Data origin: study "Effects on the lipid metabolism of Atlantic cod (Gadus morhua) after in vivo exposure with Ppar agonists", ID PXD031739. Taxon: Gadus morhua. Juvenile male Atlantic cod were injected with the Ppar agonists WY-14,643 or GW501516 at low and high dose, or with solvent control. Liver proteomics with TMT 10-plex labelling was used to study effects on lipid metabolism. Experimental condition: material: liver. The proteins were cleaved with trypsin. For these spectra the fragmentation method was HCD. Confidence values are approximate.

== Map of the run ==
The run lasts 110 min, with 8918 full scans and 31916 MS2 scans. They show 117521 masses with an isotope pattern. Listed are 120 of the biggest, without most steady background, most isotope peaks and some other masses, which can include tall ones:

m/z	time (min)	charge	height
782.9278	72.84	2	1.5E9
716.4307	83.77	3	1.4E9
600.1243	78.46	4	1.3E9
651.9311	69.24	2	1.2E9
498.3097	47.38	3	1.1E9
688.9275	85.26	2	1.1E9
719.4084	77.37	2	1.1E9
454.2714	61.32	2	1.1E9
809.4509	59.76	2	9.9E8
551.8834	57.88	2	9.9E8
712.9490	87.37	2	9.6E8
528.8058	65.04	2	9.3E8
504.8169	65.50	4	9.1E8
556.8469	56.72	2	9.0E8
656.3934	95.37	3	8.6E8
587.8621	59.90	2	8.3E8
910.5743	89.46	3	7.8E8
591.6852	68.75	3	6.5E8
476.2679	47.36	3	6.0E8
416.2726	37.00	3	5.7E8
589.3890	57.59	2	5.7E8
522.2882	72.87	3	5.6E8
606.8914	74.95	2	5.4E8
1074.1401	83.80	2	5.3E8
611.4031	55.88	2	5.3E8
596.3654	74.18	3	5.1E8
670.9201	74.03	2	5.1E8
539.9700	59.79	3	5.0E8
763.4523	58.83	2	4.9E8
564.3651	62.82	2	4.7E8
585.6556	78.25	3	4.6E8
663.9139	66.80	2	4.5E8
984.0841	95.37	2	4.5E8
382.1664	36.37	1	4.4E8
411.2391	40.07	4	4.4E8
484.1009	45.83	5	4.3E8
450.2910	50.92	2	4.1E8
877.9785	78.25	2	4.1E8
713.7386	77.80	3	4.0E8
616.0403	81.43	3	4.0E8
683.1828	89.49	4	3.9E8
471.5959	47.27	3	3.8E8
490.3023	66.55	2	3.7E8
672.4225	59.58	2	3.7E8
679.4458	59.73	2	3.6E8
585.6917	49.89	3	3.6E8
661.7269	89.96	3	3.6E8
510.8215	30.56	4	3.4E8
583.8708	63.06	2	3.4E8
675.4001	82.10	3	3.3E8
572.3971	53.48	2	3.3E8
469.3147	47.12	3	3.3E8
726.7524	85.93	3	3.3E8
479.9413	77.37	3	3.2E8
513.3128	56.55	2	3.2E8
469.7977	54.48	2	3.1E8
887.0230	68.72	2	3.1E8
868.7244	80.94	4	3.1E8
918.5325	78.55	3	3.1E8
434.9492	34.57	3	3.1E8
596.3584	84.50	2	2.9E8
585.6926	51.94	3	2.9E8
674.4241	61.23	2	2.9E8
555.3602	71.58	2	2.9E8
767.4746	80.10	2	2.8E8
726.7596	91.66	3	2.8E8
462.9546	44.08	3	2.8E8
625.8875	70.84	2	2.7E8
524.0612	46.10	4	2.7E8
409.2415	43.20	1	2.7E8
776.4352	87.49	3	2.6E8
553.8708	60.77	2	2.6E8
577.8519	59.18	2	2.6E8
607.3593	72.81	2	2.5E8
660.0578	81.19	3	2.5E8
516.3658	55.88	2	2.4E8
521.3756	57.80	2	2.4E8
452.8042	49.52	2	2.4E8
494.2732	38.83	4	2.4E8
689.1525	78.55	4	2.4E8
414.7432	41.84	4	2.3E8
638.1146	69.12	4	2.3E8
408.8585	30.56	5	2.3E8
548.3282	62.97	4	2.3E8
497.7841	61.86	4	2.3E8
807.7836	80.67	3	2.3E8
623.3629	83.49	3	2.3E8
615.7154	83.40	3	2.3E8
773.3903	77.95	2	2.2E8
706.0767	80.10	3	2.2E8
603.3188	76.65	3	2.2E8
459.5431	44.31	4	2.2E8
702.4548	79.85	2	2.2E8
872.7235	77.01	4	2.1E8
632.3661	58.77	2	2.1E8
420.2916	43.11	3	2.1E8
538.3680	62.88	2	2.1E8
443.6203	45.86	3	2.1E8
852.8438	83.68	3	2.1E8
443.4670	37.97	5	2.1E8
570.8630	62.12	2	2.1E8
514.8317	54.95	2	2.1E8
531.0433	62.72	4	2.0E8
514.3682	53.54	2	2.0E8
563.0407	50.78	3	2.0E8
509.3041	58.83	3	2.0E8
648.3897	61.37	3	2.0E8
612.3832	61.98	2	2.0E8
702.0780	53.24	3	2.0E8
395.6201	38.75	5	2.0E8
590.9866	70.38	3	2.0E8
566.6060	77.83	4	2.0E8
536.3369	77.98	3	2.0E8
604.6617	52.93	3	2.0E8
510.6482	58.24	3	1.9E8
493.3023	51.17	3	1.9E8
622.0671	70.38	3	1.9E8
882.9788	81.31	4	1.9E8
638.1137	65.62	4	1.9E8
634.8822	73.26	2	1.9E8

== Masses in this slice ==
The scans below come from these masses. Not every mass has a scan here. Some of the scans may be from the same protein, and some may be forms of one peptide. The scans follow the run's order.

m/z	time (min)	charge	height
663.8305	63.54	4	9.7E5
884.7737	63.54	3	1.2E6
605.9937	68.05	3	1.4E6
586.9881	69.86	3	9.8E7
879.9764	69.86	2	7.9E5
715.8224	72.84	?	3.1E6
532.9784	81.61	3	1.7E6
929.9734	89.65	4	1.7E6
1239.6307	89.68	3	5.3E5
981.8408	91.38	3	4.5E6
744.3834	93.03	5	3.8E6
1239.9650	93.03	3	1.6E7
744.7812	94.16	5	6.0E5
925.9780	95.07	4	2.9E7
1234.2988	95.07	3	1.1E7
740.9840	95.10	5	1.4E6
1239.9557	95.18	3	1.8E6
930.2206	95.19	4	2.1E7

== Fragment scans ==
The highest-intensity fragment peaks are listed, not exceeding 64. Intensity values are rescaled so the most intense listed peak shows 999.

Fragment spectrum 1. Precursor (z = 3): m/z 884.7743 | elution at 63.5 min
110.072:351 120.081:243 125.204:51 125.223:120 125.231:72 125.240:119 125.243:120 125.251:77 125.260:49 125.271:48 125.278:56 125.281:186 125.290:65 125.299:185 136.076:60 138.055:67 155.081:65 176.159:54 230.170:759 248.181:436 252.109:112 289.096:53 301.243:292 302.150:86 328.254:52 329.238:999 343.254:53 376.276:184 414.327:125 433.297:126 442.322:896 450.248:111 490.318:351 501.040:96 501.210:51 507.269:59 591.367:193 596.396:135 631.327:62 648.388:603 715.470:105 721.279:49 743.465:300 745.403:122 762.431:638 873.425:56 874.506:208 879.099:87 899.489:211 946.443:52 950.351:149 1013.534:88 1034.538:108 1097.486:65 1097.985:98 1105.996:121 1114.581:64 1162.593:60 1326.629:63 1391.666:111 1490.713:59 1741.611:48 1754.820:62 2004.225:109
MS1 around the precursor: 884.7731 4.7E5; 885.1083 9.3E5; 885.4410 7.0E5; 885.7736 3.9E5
Assignments:
| m/z | ion |
|---|---|
| 329.238 | b1 |
| 442.322 | b2 |
| 230.170 | tag ion |
| 762.431 | y6 |
| 648.388 | y5 |
| 490.318 | y3 |
| 110.072 | immonium H |
| 743.465 | b5 |
| 301.243 | a1 |
| 120.081 | immonium F |
| 899.489 | y7 |
| 874.506 | b6 |
| 591.367 | y4 |
| 376.276 | y1 |
| 596.396 | b4 |
| 433.297 | y2 |
| 414.327 | a2 |
| 745.403 | y6-17 |
| 1105.996 | y19^2+ |
| 252.109 | internal NH |
| 1391.666 | b11 |
| 450.248 | y7^2+ |
| 1034.538 | b7 |
| 715.470 | a5 |
| 1097.985 | y19-17^2+ 13C |
| 1013.534 | y8 |
| 879.099 | parent-17^3+ |
| 302.150 | internal PGF |
| 155.081 | internal PG |
| 1097.486 | y19-17^2+ |
| 1114.581 | y9 |
| 631.327 | y10^2+ |
| 1162.593 | b8 |
| 1490.713 | y13 |
| 507.269 | y8^2+ |
| 289.096 | internal C(+57.02)Q |
| 721.279 | internal PGFMC(+57.02)Q |
Proposed sequence: (+229.16)-VIPGFMC(+57.02)QGGDFTNHNGTGGK(+229.16), 99%

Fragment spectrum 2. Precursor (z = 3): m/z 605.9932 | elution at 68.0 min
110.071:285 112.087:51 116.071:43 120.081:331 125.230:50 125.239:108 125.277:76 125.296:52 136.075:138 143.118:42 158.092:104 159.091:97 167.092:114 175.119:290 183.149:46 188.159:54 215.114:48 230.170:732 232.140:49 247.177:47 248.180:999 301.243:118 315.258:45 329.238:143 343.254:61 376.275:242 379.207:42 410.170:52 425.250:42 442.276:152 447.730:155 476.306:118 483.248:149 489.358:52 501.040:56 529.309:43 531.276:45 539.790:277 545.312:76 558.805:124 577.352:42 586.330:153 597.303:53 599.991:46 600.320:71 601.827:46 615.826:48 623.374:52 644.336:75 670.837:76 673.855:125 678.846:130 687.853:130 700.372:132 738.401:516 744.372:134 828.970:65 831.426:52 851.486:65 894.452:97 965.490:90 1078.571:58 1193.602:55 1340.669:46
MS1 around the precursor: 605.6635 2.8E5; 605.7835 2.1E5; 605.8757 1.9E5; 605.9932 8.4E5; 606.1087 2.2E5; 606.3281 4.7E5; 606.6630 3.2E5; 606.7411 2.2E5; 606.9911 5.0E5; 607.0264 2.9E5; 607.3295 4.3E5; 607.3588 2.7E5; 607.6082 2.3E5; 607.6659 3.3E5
Assignments:
| m/z | ion |
|---|---|
| 230.170 | tag ion |
| 738.401 | b4 |
| 120.081 | immonium F |
| 175.119 | y1 |
| 110.071 | immonium H |
| 539.790 | y10^2+ |
| 447.730 | y8^2+ |
| 586.330 | y6 |
| 442.276 | y4 |
| 483.248 | y9^2+ |
| 329.238 | b1 |
| 744.372 | y13^2+ |
| 700.372 | y7 |
| 678.846 | b10-18^2+ |
| 687.853 | b10^2+ |
| 558.805 | b7^2+ |
| 301.243 | a1 |
| 476.306 | b2 |
| 158.092 | y1-17 |
| 894.452 | y8 |
| 965.490 | y9 |
| 670.837 | y12^2+ |
| 644.336 | b9^2+ |
| 600.320 | parent-17^3+ |
| 851.486 | b5 |
| 1078.571 | y10 |
| 1193.602 | y11 |
| 597.303 | y11^2+ |
| 623.374 | b3 |
| 410.170 | internal FFD |
| 112.087 | immonium R-17 |
| 232.140 | y2 |
| 615.826 | b8^2+ |
| 215.114 | y2-17 |
| 1340.669 | y12 |
| 599.991 | parent-18^3+ |
| 531.276 | y10-17^2+ |
| 529.309 | y5 |
| 379.207 | internal LAH(+57.02) |
| 425.250 | y4-17 |
Proposed sequence: (+229.16)-VFFDLAH(+57.02)NGSPLGR, 90%

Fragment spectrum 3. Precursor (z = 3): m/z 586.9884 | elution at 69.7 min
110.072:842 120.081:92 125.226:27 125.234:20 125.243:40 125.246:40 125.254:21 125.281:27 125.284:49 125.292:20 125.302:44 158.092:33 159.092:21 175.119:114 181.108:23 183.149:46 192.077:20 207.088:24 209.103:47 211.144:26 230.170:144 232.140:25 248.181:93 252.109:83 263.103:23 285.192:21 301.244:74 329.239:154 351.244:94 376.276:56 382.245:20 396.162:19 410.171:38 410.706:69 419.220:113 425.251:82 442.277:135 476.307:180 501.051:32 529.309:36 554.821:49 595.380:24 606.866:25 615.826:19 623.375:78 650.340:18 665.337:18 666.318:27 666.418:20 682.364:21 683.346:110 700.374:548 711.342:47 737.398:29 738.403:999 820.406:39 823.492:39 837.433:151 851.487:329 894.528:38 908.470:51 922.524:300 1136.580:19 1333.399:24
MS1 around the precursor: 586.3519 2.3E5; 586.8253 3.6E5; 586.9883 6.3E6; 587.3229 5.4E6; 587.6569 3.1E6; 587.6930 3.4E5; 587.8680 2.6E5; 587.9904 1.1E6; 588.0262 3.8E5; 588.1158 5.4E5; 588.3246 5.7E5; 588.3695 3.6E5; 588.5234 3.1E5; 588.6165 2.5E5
Compared with scan 2, the neutral mass is about 57.01 Da lighter. Recurring here: that scan's b3, b4, b5, y1, y2, y4, y5 and y7. Moved by the same mass, divided by the ion's charge: that scan's b9^2+ to 615.826, y8 to 837.433, y8^2+ to 419.220, y9 to 908.470, y11 to 1136.580.
Assignments:
| m/z | ion |
|---|---|
| 738.403 | b4 |
| 110.072 | immonium H |
| 700.374 | y7 |
| 851.487 | b5 |
| 922.524 | b6 |
| 476.307 | b2 |
| 329.239 | b1 |
| 837.433 | y8 |
| 230.170 | tag ion |
| 442.277 | y4 |
| 175.119 | y1 |
| 419.220 | y8^2+ |
| 683.346 | y7-17 |
| 120.081 | immonium F |
| 252.109 | internal HN |
| 425.251 | y4-17 |
| 623.375 | b3 |
| 301.244 | a1 |
| 410.706 | y8-17^2+ |
| 908.470 | y9 |
| 209.103 | internal AH |
| 183.149 | internal PL-28 |
| 820.406 | y8-17 |
| 823.492 | a5 |
| 410.171 | internal FFD |
| 894.528 | a6 |
| 529.309 | y5 |
| 158.092 | y1-17 |
| 211.144 | internal PL |
| 232.140 | y2 |
| 595.380 | a3 |
| 263.103 | internal FD |
| 181.108 | internal AH-28 |
| 682.364 | y7-18 |
| 396.162 | internal HNGS |
| 1136.580 | y11 |
| 615.826 | b9^2+ |
| 650.340 | b10-18^2+ |
Proposed sequence: (+229.16)-VFFDLAHNGSPLGR, 99%

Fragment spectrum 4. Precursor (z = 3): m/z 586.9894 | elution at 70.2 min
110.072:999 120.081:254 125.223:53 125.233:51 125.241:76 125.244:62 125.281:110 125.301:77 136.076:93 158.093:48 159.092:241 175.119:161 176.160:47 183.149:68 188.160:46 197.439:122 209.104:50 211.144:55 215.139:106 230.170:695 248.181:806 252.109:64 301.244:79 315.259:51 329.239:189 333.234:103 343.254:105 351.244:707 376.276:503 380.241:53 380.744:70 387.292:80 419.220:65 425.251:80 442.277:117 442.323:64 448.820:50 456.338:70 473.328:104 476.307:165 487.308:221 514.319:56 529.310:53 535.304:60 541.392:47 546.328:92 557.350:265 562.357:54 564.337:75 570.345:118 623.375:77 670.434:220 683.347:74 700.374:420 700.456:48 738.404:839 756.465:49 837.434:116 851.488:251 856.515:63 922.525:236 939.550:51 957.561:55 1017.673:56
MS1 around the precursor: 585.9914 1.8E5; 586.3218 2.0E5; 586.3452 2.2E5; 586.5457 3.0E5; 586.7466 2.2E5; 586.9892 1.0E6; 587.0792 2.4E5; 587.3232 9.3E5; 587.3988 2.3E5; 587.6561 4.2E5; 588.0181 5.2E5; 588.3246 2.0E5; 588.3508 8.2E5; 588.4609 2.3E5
Same precursor as scan 3. Recurring here: that scan's b5, b6, y1, y4, y5, y7, y8 and y8^2+.
Assignments:
| m/z | ion |
|---|---|
| 110.072 | immonium H |
| 738.404 | b4 |
| 230.170 | tag ion |
| 700.374 | y7 |
| 120.081 | immonium F |
| 851.488 | b5 |
| 922.525 | b6 |
| 329.239 | b1 |
| 476.307 | b2 |
| 175.119 | y1 |
| 442.277 | y4 |
| 837.434 | y8 |
| 425.251 | y4-17 |
| 301.244 | a1 |
| 623.375 | b3 |
| 683.347 | y7-17 |
| 183.149 | internal PL-28 |
| 419.220 | y8^2+ |
| 252.109 | internal HN |
| 211.144 | internal PL |
| 529.310 | y5 |
| 209.104 | internal AH |
| 158.093 | y1-17 |
Proposed sequence: (+229.16)-VFFDLAHNGSPLGR, 99%

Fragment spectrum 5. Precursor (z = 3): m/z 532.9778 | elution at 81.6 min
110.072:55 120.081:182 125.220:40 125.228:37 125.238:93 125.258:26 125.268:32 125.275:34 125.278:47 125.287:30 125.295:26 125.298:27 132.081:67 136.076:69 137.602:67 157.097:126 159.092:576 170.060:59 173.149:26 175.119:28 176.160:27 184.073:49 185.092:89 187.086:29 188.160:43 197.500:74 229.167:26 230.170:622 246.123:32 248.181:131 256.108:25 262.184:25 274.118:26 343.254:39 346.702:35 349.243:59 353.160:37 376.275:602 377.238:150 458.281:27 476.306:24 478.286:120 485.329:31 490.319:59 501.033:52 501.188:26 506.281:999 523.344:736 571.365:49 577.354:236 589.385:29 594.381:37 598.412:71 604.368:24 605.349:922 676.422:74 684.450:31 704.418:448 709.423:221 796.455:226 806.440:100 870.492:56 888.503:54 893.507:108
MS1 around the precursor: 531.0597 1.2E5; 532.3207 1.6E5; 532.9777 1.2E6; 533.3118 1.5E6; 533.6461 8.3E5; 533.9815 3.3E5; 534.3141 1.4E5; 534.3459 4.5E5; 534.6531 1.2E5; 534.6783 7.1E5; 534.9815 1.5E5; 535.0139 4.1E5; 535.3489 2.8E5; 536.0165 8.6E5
Assignments:
| m/z | ion |
|---|---|
| 506.281 | b2 |
| 605.349 | b3 |
| 523.344 | y2 |
| 230.170 | tag ion |
| 376.275 | y1 |
| 159.092 | immonium W |
| 704.418 | b4 |
| 577.354 | a3 |
| 796.455 | y4 |
| 709.423 | y3 |
| 120.081 | immonium F |
| 377.238 | b1 |
| 157.097 | internal PS-28 |
| 478.286 | a2 |
| 893.507 | y5 |
| 185.092 | internal PS |
| 676.422 | a4 |
| 349.243 | a1 |
| 870.492 | b6-18 |
| 888.503 | b6 |
| 346.702 | y3-17^2+ |
| 246.123 | internal SW-28 |
| 274.118 | internal SW |
| 256.108 | internal SW-18 |
Proposed sequence: (+229.16)-FEVVPSWFK(+229.16), 99%

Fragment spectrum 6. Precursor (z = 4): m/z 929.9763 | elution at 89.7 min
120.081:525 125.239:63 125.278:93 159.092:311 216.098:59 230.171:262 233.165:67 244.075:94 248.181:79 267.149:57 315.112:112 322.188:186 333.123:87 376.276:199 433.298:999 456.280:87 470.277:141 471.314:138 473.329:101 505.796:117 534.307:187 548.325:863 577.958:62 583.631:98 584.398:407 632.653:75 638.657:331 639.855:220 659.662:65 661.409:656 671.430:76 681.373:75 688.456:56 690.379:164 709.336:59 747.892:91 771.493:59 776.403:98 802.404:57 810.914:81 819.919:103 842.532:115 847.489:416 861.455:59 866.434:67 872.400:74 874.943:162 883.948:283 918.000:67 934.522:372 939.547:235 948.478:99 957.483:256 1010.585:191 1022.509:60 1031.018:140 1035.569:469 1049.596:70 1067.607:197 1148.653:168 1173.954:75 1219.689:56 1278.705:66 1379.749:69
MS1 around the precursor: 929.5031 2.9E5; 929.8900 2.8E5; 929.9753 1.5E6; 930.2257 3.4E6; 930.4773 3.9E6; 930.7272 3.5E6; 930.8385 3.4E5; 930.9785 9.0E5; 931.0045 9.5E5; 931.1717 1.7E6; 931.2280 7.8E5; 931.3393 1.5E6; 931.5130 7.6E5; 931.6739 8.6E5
Assignments:
| m/z | ion |
|---|---|
| 433.298 | y2 |
| 548.325 | y3 |
| 661.409 | y4 |
| 120.081 | immonium F |
| 1035.569 | y7 |
| 847.489 | y5 |
| 584.398 | b4 |
| 934.522 | y6 |
| 159.092 | immonium W |
| 230.171 | tag ion |
| 939.547 | b8-64 |
| 376.276 | y1 |
| 1067.607 | b10-64 |
| 1010.585 | b9-64 |
| 1148.653 | y8 |
| 471.314 | b3 |
| 333.123 | internal M(+15.99)AN |
| 671.430 | b5 |
| 1379.749 | b13-64 |
| 1278.705 | b12-64 |
| 216.098 | internal NT |
| 1219.689 | y9 |
Proposed sequence: (+229.16)-AGILSM(+15.99)ANAGPNTNGSQFFIC(+57.02)TAITSWLDGK(+229.16), 90%

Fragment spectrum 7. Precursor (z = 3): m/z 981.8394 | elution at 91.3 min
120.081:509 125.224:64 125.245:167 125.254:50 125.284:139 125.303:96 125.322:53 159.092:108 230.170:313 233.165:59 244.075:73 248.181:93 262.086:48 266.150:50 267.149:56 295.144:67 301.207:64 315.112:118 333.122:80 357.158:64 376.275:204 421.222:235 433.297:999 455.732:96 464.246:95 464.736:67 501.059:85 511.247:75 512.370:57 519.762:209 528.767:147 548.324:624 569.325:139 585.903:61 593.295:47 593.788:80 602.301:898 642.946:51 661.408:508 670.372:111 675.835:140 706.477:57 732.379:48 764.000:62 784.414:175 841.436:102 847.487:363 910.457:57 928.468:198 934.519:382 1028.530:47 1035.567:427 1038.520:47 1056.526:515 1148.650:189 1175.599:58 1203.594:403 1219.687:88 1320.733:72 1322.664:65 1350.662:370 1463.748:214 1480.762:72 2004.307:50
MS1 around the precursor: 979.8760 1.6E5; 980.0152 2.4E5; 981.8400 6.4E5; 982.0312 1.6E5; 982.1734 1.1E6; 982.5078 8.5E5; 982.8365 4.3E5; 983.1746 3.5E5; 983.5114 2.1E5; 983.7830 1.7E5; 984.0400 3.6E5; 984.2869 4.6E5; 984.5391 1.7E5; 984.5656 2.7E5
Against scan 6, this peptide measures about 773.38 Da lighter. Recurring here: scan 6's y2, y3, y4, y5, y6, y7, y8 and y9.
Assignments:
| m/z | ion |
|---|---|
| 433.297 | y2 |
| 548.324 | y3 |
| 1056.526 | b9 |
| 120.081 | immonium F |
| 661.408 | y4 |
| 1035.567 | y7 |
| 1203.594 | b10 |
| 934.519 | y6 |
| 1350.662 | b11 |
| 847.487 | y5 |
| 230.170 | tag ion |
| 1463.748 | b12 |
| 376.275 | y1 |
| 928.468 | b8 |
| 1148.650 | y8 |
| 784.414 | b6 |
| 569.325 | b4 |
| 315.112 | internal C(+57.02)TA-18 |
| 670.372 | b5 |
| 159.092 | immonium W |
| 841.436 | b7 |
| 1219.687 | y9 |
| 333.122 | internal C(+57.02)TA |
| 244.075 | internal C(+57.02)T-18 |
| 1320.733 | y10 |
| 1480.762 | y11 |
| 295.144 | internal FF |
| 1322.664 | a11 |
| 301.207 | b1 |
| 1175.599 | a10 |
| 910.457 | b8-18 |
| 267.149 | internal FF-28 |
| 266.150 | y3-17^2+ |
| 732.379 | y11-17^2+ |
| 262.086 | internal C(+57.02)T |
| 1028.530 | a9 |
| 1038.520 | b9-18 |
Proposed sequence: (+229.16)-AGPNTNGSQFFIC(+57.02)TAITSWLDGK(+229.16), 99%

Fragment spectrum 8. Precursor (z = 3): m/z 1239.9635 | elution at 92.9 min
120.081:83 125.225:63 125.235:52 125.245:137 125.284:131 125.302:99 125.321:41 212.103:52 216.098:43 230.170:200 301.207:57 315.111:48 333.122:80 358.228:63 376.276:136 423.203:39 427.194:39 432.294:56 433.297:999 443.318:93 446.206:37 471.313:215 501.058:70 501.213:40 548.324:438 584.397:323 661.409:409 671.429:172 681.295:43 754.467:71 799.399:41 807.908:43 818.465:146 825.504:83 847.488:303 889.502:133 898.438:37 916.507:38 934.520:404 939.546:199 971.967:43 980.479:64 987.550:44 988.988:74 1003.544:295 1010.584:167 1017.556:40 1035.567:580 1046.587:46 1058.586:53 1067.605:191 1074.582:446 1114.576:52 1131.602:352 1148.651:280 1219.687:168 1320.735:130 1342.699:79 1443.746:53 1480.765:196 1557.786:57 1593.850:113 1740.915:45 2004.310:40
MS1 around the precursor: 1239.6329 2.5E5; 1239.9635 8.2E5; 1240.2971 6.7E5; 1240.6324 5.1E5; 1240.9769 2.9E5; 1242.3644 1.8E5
Assignments:
| m/z | ion |
|---|---|
| 433.297 | y2 |
| 1035.567 | y7 |
| 1074.582 | b9 |
| 548.324 | y3 |
| 661.409 | y4 |
| 934.520 | y6 |
| 1131.602 | b10 |
| 584.397 | b4 |
| 847.488 | y5 |
| 1003.544 | b8 |
| 1148.651 | y8 |
| 471.313 | b3 |
| 230.170 | tag ion |
| 939.546 | b8-64 |
| 1480.765 | y11 |
| 1067.605 | b10-64 |
| 671.429 | b5 |
| 1219.687 | y9 |
| 1010.584 | b9-64 |
| 818.465 | b6 |
| 376.276 | y1 |
| 889.502 | b7 |
| 1320.735 | y10 |
| 1593.850 | y12 |
| 443.318 | a3 |
| 120.081 | immonium F |
| 825.504 | b7-64 |
| 333.122 | internal M(+15.99)AN |
| 1342.699 | b12 |
| 754.467 | b6-64 |
| 358.228 | b2 |
| 301.207 | b1 |
| 1557.786 | b14 |
| 1443.746 | b13 |
| 212.103 | internal PN |
| 1114.576 | b10-17 |
| 1046.587 | a9 |
| 1740.915 | y13 |
| 216.098 | internal NT |
| 1017.556 | y7-18 |
| 423.203 | internal QFF |
| 427.194 | internal PNTN |
| 916.507 | y6-18 |
| 446.206 | internal IC(+57.02)TA |
Proposed sequence: (+229.16)-AGILSM(+15.99)ANAGPNTNGSQFFIC(+57.02)TAITSWLDGK(+229.16) isolated at M+1, 98%

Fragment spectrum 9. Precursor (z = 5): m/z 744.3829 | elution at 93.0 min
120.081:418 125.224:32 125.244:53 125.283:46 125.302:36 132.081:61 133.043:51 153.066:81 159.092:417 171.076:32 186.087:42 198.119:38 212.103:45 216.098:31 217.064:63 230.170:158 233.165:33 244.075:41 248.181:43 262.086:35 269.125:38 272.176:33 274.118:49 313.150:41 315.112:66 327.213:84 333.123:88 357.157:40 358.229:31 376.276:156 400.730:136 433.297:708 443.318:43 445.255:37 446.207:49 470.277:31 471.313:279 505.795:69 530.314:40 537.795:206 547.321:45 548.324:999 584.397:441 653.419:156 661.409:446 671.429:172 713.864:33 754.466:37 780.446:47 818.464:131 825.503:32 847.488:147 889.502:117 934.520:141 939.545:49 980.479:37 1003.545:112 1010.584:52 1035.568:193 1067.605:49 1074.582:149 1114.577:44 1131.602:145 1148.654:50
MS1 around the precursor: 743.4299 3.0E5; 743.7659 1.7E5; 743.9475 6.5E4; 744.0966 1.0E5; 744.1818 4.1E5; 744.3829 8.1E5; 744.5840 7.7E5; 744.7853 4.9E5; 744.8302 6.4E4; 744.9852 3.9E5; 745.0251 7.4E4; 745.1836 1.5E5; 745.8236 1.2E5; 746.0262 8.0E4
Assignments:
| m/z | ion |
|---|---|
| 548.324 | y3 |
| 433.297 | y2 |
| 661.409 | y4 |
| 584.397 | b4 |
| 120.081 | immonium F |
| 159.092 | immonium W |
| 471.313 | b3 |
| 1035.568 | y7 |
| 671.429 | b5 |
| 230.170 | tag ion |
| 653.419 | b5-18 |
| 376.276 | y1 |
| 1074.582 | b9 |
| 847.488 | y5 |
| 1131.602 | b10 |
| 934.520 | y6 |
| 818.464 | b6 |
| 889.502 | b7 |
| 1003.545 | b8 |
| 333.123 | internal M(+15.99)AN |
| 1010.584 | b9-64 |
| 133.043 | immonium C(cam) |
| 1148.654 | y8 |
| 1067.605 | b10-64 |
| 446.207 | internal IC(+57.02)TA |
| 274.118 | internal SW |
| 939.545 | b8-64 |
| 212.103 | internal PN |
| 1114.577 | b10-17 |
| 443.318 | a3 |
| 186.087 | internal AN |
| 313.150 | internal PNT |
| 244.075 | internal C(+57.02)T-18 |
| 530.314 | y3-18 |
| 269.125 | internal GPN |
| 754.466 | b6-64 |
| 262.086 | internal C(+57.02)T |
| 825.503 | b7-64 |
| 358.229 | b2 |
| 216.098 | internal NT |
Proposed sequence: (+229.16)-AGILSM(+15.99)ANAGPNTNGSQFFIC(+57.02)TAITSWLDGK(+229.16) isolated at M+1, 80%; or (+229.16)-AGILSM(+15.99)ANAGPNTN(+0.98)GSQFFIC(+57.02)TAITSWLDGK(+229.16), 15%

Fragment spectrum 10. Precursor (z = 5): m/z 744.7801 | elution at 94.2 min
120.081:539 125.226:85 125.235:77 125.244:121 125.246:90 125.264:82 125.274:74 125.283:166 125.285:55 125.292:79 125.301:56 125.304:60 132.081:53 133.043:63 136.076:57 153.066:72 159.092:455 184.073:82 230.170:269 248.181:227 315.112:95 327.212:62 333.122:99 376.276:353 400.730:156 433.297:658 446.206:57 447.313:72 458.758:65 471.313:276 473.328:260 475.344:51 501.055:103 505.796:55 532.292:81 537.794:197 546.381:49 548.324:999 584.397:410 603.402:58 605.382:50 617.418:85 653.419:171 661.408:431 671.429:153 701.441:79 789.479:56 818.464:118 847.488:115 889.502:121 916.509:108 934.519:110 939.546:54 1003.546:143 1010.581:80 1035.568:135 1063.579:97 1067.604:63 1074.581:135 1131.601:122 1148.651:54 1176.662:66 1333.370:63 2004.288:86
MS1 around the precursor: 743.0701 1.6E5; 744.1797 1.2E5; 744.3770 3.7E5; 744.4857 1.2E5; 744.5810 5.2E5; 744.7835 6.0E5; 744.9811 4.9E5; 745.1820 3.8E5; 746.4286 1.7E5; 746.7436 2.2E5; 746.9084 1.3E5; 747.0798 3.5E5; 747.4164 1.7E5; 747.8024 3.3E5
Assignments:
| m/z | ion |
|---|---|
| 548.324 | y3 |
| 433.297 | y2 |
| 120.081 | immonium F |
| 159.092 | immonium W |
| 661.408 | y4 |
| 584.397 | b4 |
| 376.276 | y1 |
| 471.313 | b3 |
| 230.170 | tag ion |
| 653.419 | b5-18 |
| 671.429 | b5 |
| 1003.546 | b8 |
| 1035.568 | y7 |
| 1074.581 | b9 |
| 1131.601 | b10 |
| 889.502 | b7 |
| 818.464 | b6 |
| 847.488 | y5 |
| 934.519 | y6 |
| 916.509 | y6-18 |
| 333.122 | internal M(+15.99)AN |
| 1010.581 | b9-64 |
| 458.758 | y6-18^2+ |
| 1067.604 | b10-64 |
| 133.043 | immonium C(cam) |
| 446.206 | internal IC(+57.02)TA |
| 1148.651 | y8 |
| 939.546 | b8-64 |
Proposed sequence: (+229.16)-AGILSM(+15.99)ANAGPNTN(+0.98)GSQFFIC(+57.02)TAITSWLDGK(+229.16) isolated at M+2, 70%; or (+229.16)-AGILSM(+15.99)ANAGPN(+0.98)TNGSQFFIC(+57.02)TAITSWLDGK(+229.16) isolated at M+2, 15%

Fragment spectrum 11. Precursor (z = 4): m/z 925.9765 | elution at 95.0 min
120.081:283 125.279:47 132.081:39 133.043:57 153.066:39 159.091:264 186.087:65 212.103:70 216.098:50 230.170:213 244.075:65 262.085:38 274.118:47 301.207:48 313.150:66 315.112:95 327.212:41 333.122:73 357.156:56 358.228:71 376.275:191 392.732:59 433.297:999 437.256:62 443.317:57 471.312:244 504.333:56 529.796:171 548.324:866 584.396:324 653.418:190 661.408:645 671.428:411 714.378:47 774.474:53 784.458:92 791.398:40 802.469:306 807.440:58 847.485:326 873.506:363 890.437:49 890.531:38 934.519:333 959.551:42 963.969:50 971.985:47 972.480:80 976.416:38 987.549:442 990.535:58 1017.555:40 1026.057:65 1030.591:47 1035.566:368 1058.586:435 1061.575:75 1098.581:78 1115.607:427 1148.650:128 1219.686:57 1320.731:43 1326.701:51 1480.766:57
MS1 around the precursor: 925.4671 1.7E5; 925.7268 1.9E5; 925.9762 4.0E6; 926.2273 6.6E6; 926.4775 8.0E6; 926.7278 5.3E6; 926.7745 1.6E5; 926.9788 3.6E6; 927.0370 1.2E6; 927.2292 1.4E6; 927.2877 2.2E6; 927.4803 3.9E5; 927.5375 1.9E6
Against scan 6, this peptide measures about 16.00 Da lighter. Recurring here: scan 6's y2, y3, y4, y5, y6, y7, y8 and y9.
Assignments:
| m/z | ion |
|---|---|
| 433.297 | y2 |
| 548.324 | y3 |
| 661.408 | y4 |
| 987.549 | b8 |
| 1058.586 | b9 |
| 1115.607 | b10 |
| 671.428 | b5 |
| 1035.566 | y7 |
| 873.506 | b7 |
| 934.519 | y6 |
| 847.485 | y5 |
| 584.396 | b4 |
| 802.469 | b6 |
| 120.081 | immonium F |
| 159.091 | immonium W |
| 471.312 | b3 |
| 230.170 | tag ion |
| 376.275 | y1 |
| 653.418 | b5-18 |
| 1148.650 | y8 |
| 315.112 | internal C(+57.02)TA-18 |
| 784.458 | b6-18 |
| 1098.581 | b10-17 |
| 333.122 | internal C(+57.02)TA |
| 358.228 | b2 |
| 212.103 | internal PN |
| 313.150 | internal PNT |
| 186.087 | internal AN |
| 244.075 | internal C(+57.02)T-18 |
| 1480.766 | y11 |
| 133.043 | immonium C(cam) |
| 443.317 | a3 |
| 1219.686 | y9 |
| 774.474 | a6 |
| 1326.701 | b12 |
| 216.098 | internal NT |
| 301.207 | b1 |
| 274.118 | internal SW |
| 1030.591 | a9 |
| 1320.731 | y10 |
| 959.551 | a8 |
| 1017.555 | y7-18 |
| 262.085 | internal C(+57.02)T |
Proposed sequence: (+229.16)-AGILSMANAGPNTNGSQFFIC(+57.02)TAITSWLDGK(+229.16), 99%

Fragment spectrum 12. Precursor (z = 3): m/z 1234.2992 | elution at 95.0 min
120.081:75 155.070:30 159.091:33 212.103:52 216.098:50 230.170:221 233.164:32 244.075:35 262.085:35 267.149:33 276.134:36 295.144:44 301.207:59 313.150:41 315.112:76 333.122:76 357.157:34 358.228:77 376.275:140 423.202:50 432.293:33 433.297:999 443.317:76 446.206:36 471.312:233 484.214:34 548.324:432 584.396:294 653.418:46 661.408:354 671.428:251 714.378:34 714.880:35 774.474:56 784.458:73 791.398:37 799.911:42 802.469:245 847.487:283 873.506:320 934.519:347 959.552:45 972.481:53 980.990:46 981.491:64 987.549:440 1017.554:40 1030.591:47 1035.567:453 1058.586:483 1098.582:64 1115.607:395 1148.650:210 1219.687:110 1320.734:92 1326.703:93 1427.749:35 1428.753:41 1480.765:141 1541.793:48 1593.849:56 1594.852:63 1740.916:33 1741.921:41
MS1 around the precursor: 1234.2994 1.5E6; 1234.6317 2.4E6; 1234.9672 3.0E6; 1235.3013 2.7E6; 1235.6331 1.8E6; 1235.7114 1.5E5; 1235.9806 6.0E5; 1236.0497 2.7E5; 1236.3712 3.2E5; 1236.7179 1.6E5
The same neutral mass as scan 11, at another charge and at about the same time. Shared peaks include that scan's y4, y5, y6, y7, y8, y9, y10 and y11.
Assignments:
| m/z | ion |
|---|---|
| 433.297 | y2 |
| 1058.586 | b9 |
| 1035.567 | y7 |
| 987.549 | b8 |
| 548.324 | y3 |
| 1115.607 | b10 |
| 661.408 | y4 |
| 934.519 | y6 |
| 873.506 | b7 |
| 584.396 | b4 |
| 847.487 | y5 |
| 671.428 | b5 |
| 802.469 | b6 |
| 471.312 | b3 |
| 230.170 | tag ion |
| 1148.650 | y8 |
| 1480.765 | y11 |
| 376.275 | y1 |
| 1219.687 | y9 |
| 1326.703 | b12 |
| 1320.734 | y10 |
| 358.228 | b2 |
| 315.112 | internal C(+57.02)TA-18 |
| 443.317 | a3 |
| 333.122 | internal C(+57.02)TA |
| 120.081 | immonium F |
| 784.458 | b6-18 |
| 1098.582 | b10-17 |
| 1594.852 | y12 13C |
| 301.207 | b1 |
| 774.474 | a6 |
| 1593.849 | y12 |
| 212.103 | internal PN |
| 423.202 | internal QFF |
| 216.098 | internal NT |
| 1541.793 | b14 |
| 1030.591 | a9 |
| 653.418 | b5-18 |
| 959.552 | a8 |
| 295.144 | internal FF |
| 1741.921 | y13 13C |
| 1428.753 | b13 13C |
| 313.150 | internal PNT |
| 1017.554 | y7-18 |
| 446.206 | internal IC(+57.02)TA |
| 276.134 | internal QF |
| 244.075 | internal C(+57.02)T-18 |
| 262.085 | internal C(+57.02)T |
| 1427.749 | b13 |
| 484.214 | internal PNTNG |
| 159.091 | immonium W |
| 267.149 | internal FF-28 |
| 1740.916 | y13 |
Proposed sequence: (+229.16)-AGILSMANAGPNTNGSQFFIC(+57.02)TAITSWLDGK(+229.16), 99%

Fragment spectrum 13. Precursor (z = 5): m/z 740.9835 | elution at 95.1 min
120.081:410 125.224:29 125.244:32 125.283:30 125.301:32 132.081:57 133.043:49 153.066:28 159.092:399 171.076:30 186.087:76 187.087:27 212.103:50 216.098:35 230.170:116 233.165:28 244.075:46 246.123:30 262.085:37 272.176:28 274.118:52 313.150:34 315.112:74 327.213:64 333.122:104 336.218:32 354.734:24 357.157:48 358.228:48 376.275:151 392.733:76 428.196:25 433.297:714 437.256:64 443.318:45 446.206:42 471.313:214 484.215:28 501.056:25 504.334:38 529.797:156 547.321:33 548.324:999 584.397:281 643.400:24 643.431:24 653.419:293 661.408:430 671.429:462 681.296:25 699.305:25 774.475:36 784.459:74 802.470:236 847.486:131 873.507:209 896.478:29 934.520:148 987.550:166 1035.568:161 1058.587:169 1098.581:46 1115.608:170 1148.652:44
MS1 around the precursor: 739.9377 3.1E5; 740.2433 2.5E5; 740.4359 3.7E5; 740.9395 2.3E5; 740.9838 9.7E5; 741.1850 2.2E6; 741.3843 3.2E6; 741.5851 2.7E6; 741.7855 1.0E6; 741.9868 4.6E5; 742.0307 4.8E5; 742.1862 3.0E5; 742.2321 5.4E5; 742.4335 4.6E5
Same neutral mass as scan 11, in a different charge state and at about the same time. Recurring here: scan 11's y1, y2, y3, y4, y5, y6, y7 and y8.
Assignments:
| m/z | ion |
|---|---|
| 548.324 | y3 |
| 433.297 | y2 |
| 671.429 | b5 |
| 661.408 | y4 |
| 120.081 | immonium F |
| 159.092 | immonium W |
| 653.419 | b5-18 |
| 584.397 | b4 |
| 802.470 | b6 |
| 471.313 | b3 |
| 873.507 | b7 |
| 1115.608 | b10 |
| 1058.587 | b9 |
| 987.550 | b8 |
| 1035.568 | y7 |
| 376.275 | y1 |
| 934.520 | y6 |
| 847.486 | y5 |
| 230.170 | tag ion |
| 333.122 | internal C(+57.02)TA |
| 186.087 | internal AN |
| 784.459 | b6-18 |
| 315.112 | internal C(+57.02)TA-18 |
| 274.118 | internal SW |
| 212.103 | internal PN |
| 133.043 | immonium C(cam) |
| 358.228 | b2 |
| 244.075 | internal C(+57.02)T-18 |
| 1098.581 | b10-17 |
| 443.318 | a3 |
| 1148.652 | y8 |
| 446.206 | internal IC(+57.02)TA |
| 262.085 | internal C(+57.02)T |
| 774.475 | a6 |
| 216.098 | internal NT |
| 313.150 | internal PNT |
| 246.123 | internal SW-28 |
| 484.215 | internal PNTNG |
| 643.400 | y4-18 |
| 643.431 | a5 |
Proposed sequence: (+229.16)-AGILSMANAGPNTNGSQFFIC(+57.02)TAITSWLDGK(+229.16), 99%

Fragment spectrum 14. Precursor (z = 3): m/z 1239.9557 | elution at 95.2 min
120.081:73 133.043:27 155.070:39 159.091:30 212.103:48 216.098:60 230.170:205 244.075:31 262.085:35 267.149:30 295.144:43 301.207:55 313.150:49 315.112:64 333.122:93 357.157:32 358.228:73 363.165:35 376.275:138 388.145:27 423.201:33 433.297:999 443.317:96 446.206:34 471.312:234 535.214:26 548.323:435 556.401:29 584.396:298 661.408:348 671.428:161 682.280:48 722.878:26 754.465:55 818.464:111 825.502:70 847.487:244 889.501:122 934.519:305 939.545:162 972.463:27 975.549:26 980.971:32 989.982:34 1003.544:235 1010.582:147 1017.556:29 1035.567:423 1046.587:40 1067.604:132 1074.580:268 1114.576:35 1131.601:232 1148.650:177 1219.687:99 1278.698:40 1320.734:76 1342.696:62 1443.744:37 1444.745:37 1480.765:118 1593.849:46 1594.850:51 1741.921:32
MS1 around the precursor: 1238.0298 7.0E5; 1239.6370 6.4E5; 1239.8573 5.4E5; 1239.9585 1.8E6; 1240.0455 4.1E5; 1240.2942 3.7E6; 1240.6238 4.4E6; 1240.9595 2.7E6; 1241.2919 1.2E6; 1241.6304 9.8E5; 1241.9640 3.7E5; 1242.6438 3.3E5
Compared with scan 6, this peptide measures about 0.97 Da heavier. The peaks in common include that scan's y2, y3, y4, y5, y6, y7, y8 and y9.
Assignments:
| m/z | ion |
|---|---|
| 433.297 | y2 |
| 548.323 | y3 |
| 1035.567 | y7 |
| 661.408 | y4 |
| 934.519 | y6 |
| 584.396 | b4 |
| 1074.580 | b9 |
| 847.487 | y5 |
| 1003.544 | b8 |
| 471.312 | b3 |
| 1131.601 | b10 |
| 230.170 | tag ion |
| 1148.650 | y8 |
| 939.545 | b8-64 |
| 671.428 | b5 |
| 1010.582 | b9-64 |
| 376.275 | y1 |
| 1067.604 | b10-64 |
| 889.501 | b7 |
| 1480.765 | y11 |
| 818.464 | b6 |
| 1219.687 | y9 |
| 443.317 | a3 |
| 333.122 | internal M(+15.99)AN |
| 1320.734 | y10 |
| 120.081 | immonium F |
| 358.228 | b2 |
| 825.502 | b7-64 |
| 1342.696 | b12 |
| 216.098 | internal NT |
| 754.465 | b6-64 |
| 301.207 | b1 |
| 1594.850 | y12 13C |
| 313.150 | internal PNT |
| 212.103 | internal PN |
| 1593.849 | y12 |
| 295.144 | internal FF |
| 1046.587 | a9 |
| 1278.698 | b12-64 |
| 1444.745 | b13 13C |
| 1443.744 | b13 |
| 363.165 | internal SQF |
| 1114.576 | b10-17 |
| 262.085 | internal C(+57.02)T |
| 446.206 | internal IC(+57.02)TA |
| 423.201 | internal QFF |
| 244.075 | internal C(+57.02)T-18 |
| 159.091 | immonium W |
| 267.149 | internal FF-28 |
| 1017.556 | y7-18 |
| 556.401 | a4 |
| 388.145 | internal NTN(+0.98)G |
| 133.043 | immonium C(cam) |
| 975.549 | a8 |
Proposed sequence: (+229.16)-AGILSM(+15.99)ANAGPNTN(+0.98)GSQFFIC(+57.02)TAITSWLDGK(+229.16), 80%

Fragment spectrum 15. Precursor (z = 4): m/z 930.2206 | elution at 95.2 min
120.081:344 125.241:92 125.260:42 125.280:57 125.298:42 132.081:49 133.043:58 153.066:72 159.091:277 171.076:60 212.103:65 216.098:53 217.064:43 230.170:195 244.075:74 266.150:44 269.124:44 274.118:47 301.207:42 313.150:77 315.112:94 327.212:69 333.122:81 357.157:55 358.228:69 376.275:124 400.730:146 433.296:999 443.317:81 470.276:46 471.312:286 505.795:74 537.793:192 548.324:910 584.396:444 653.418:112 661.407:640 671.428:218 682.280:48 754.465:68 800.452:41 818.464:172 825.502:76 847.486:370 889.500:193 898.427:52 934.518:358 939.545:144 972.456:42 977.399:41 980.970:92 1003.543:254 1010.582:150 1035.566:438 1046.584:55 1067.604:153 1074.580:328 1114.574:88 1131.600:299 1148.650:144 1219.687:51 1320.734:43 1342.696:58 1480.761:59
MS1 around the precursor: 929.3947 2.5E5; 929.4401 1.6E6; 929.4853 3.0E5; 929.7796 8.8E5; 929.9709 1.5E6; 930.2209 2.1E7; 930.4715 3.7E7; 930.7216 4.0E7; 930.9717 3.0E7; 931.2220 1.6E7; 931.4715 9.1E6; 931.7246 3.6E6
Relative to scan 6, the neutral mass is about 0.98 Da heavier. The peaks in common include scan 6's y2, y3, y4, y5, y6, y7, y8 and y9.
Assignments:
| m/z | ion |
|---|---|
| 433.296 | y2 |
| 548.324 | y3 |
| 661.407 | y4 |
| 584.396 | b4 |
| 1035.566 | y7 |
| 847.486 | y5 |
| 934.518 | y6 |
| 120.081 | immonium F |
| 1074.580 | b9 |
| 1131.600 | b10 |
| 471.312 | b3 |
| 159.091 | immonium W |
| 1003.543 | b8 |
| 671.428 | b5 |
| 230.170 | tag ion |
| 889.500 | b7 |
| 818.464 | b6 |
| 1067.604 | b10-64 |
| 1010.582 | b9-64 |
| 939.545 | b8-64 |
| 1148.650 | y8 |
| 376.275 | y1 |
| 653.418 | b5-18 |
| 1114.574 | b10-17 |
| 443.317 | a3 |
| 333.122 | internal M(+15.99)AN |
| 313.150 | internal PNT |
| 825.502 | b7-64 |
| 358.228 | b2 |
| 754.465 | b6-64 |
| 212.103 | internal PN |
| 1480.761 | y11 |
| 133.043 | immonium C(cam) |
| 1342.696 | b12 |
| 1046.584 | a9 |
| 216.098 | internal NT |
| 1219.687 | y9 |
| 274.118 | internal SW |
| 266.150 | y3-17^2+ |
| 269.124 | internal GPN |
| 1320.734 | y10 |
| 301.207 | b1 |
| 800.452 | b6-18 |
Proposed sequence: (+229.16)-AGILSM(+15.99)ANAGPNTN(+0.98)GSQFFIC(+57.02)TAITSWLDGK(+229.16), 80%

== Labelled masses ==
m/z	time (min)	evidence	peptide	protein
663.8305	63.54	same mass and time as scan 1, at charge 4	(+229.16)-VIPGFMC(+57.02)QGGDFTNHNGTGGK(+229.16)	Peptidyl-prolyl cis-trans isomerase (A0A8C4ZFZ2)
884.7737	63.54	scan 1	(+229.16)-VIPGFMC(+57.02)QGGDFTNHNGTGGK(+229.16)	Peptidyl-prolyl cis-trans isomerase (A0A8C4ZFZ2)
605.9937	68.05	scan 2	(+229.16)-VFFDLAH(+57.02)NGSPLGR	Peptidyl-prolyl cis-trans isomerase (A0A8C4ZFZ2)
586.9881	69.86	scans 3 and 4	(+229.16)-VFFDLAHNGSPLGR	Peptidyl-prolyl cis-trans isomerase (A0A8C4ZFZ2)
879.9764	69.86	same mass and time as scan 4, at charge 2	(+229.16)-VFFDLAHNGSPLGR	Peptidyl-prolyl cis-trans isomerase (A0A8C4ZFZ2)
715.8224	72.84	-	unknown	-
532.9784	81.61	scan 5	(+229.16)-FEVVPSWFK(+229.16)	ASMTL
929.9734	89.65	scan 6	(+229.16)-AGILSM(+15.99)ANAGPNTNGSQFFIC(+57.02)TAITSWLDGK(+229.16)	Peptidyl-prolyl cis-trans isomerase (A0A8C4ZFZ2)
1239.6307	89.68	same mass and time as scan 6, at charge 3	(+229.16)-AGILSM(+15.99)ANAGPNTNGSQFFIC(+57.02)TAITSWLDGK(+229.16)	Peptidyl-prolyl cis-trans isomerase (A0A8C4ZFZ2)
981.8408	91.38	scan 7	(+229.16)-AGPNTNGSQFFIC(+57.02)TAITSWLDGK(+229.16)	Peptidyl-prolyl cis-trans isomerase (A0A8C4ZFZ2)
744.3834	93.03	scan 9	(+229.16)-AGILSM(+15.99)ANAGPNTNGSQFFIC(+57.02)TAITSWLDGK(+229.16) isolated at M+1 (uncertain)	Peptidyl-prolyl cis-trans isomerase (A0A8C4ZFZ2)
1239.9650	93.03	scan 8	(+229.16)-AGILSM(+15.99)ANAGPNTNGSQFFIC(+57.02)TAITSWLDGK(+229.16) isolated at M+1	Peptidyl-prolyl cis-trans isomerase (A0A8C4ZFZ2)
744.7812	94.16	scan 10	(+229.16)-AGILSM(+15.99)ANAGPNTN(+0.98)GSQFFIC(+57.02)TAITSWLDGK(+229.16) isolated at M+2 (uncertain)	Peptidyl-prolyl cis-trans isomerase (A0A8C4ZFZ2)
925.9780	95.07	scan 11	(+229.16)-AGILSMANAGPNTNGSQFFIC(+57.02)TAITSWLDGK(+229.16)	Peptidyl-prolyl cis-trans isomerase (A0A8C4ZFZ2)
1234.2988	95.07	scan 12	(+229.16)-AGILSMANAGPNTNGSQFFIC(+57.02)TAITSWLDGK(+229.16)	Peptidyl-prolyl cis-trans isomerase (A0A8C4ZFZ2)
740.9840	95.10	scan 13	(+229.16)-AGILSMANAGPNTNGSQFFIC(+57.02)TAITSWLDGK(+229.16)	Peptidyl-prolyl cis-trans isomerase (A0A8C4ZFZ2)
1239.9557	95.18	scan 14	(+229.16)-AGILSM(+15.99)ANAGPNTN(+0.98)GSQFFIC(+57.02)TAITSWLDGK(+229.16) (uncertain)	Peptidyl-prolyl cis-trans isomerase (A0A8C4ZFZ2), if the peptide is right
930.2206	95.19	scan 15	(+229.16)-AGILSM(+15.99)ANAGPNTN(+0.98)GSQFFIC(+57.02)TAITSWLDGK(+229.16) (uncertain)	Peptidyl-prolyl cis-trans isomerase (A0A8C4ZFZ2), if the peptide is right

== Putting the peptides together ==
- Scans 1, 2, 3, 4, 6, 7, 8, 9, 10, 11, 12 and 13: 4 peptides of Peptidyl-prolyl cis-trans isomerase (LOC115545253, A0A8C4ZFZ2). These scans cover residues 6-19, 56-76 and 95-125 of its 164 residues. Scans 14 and 15 may belong here too.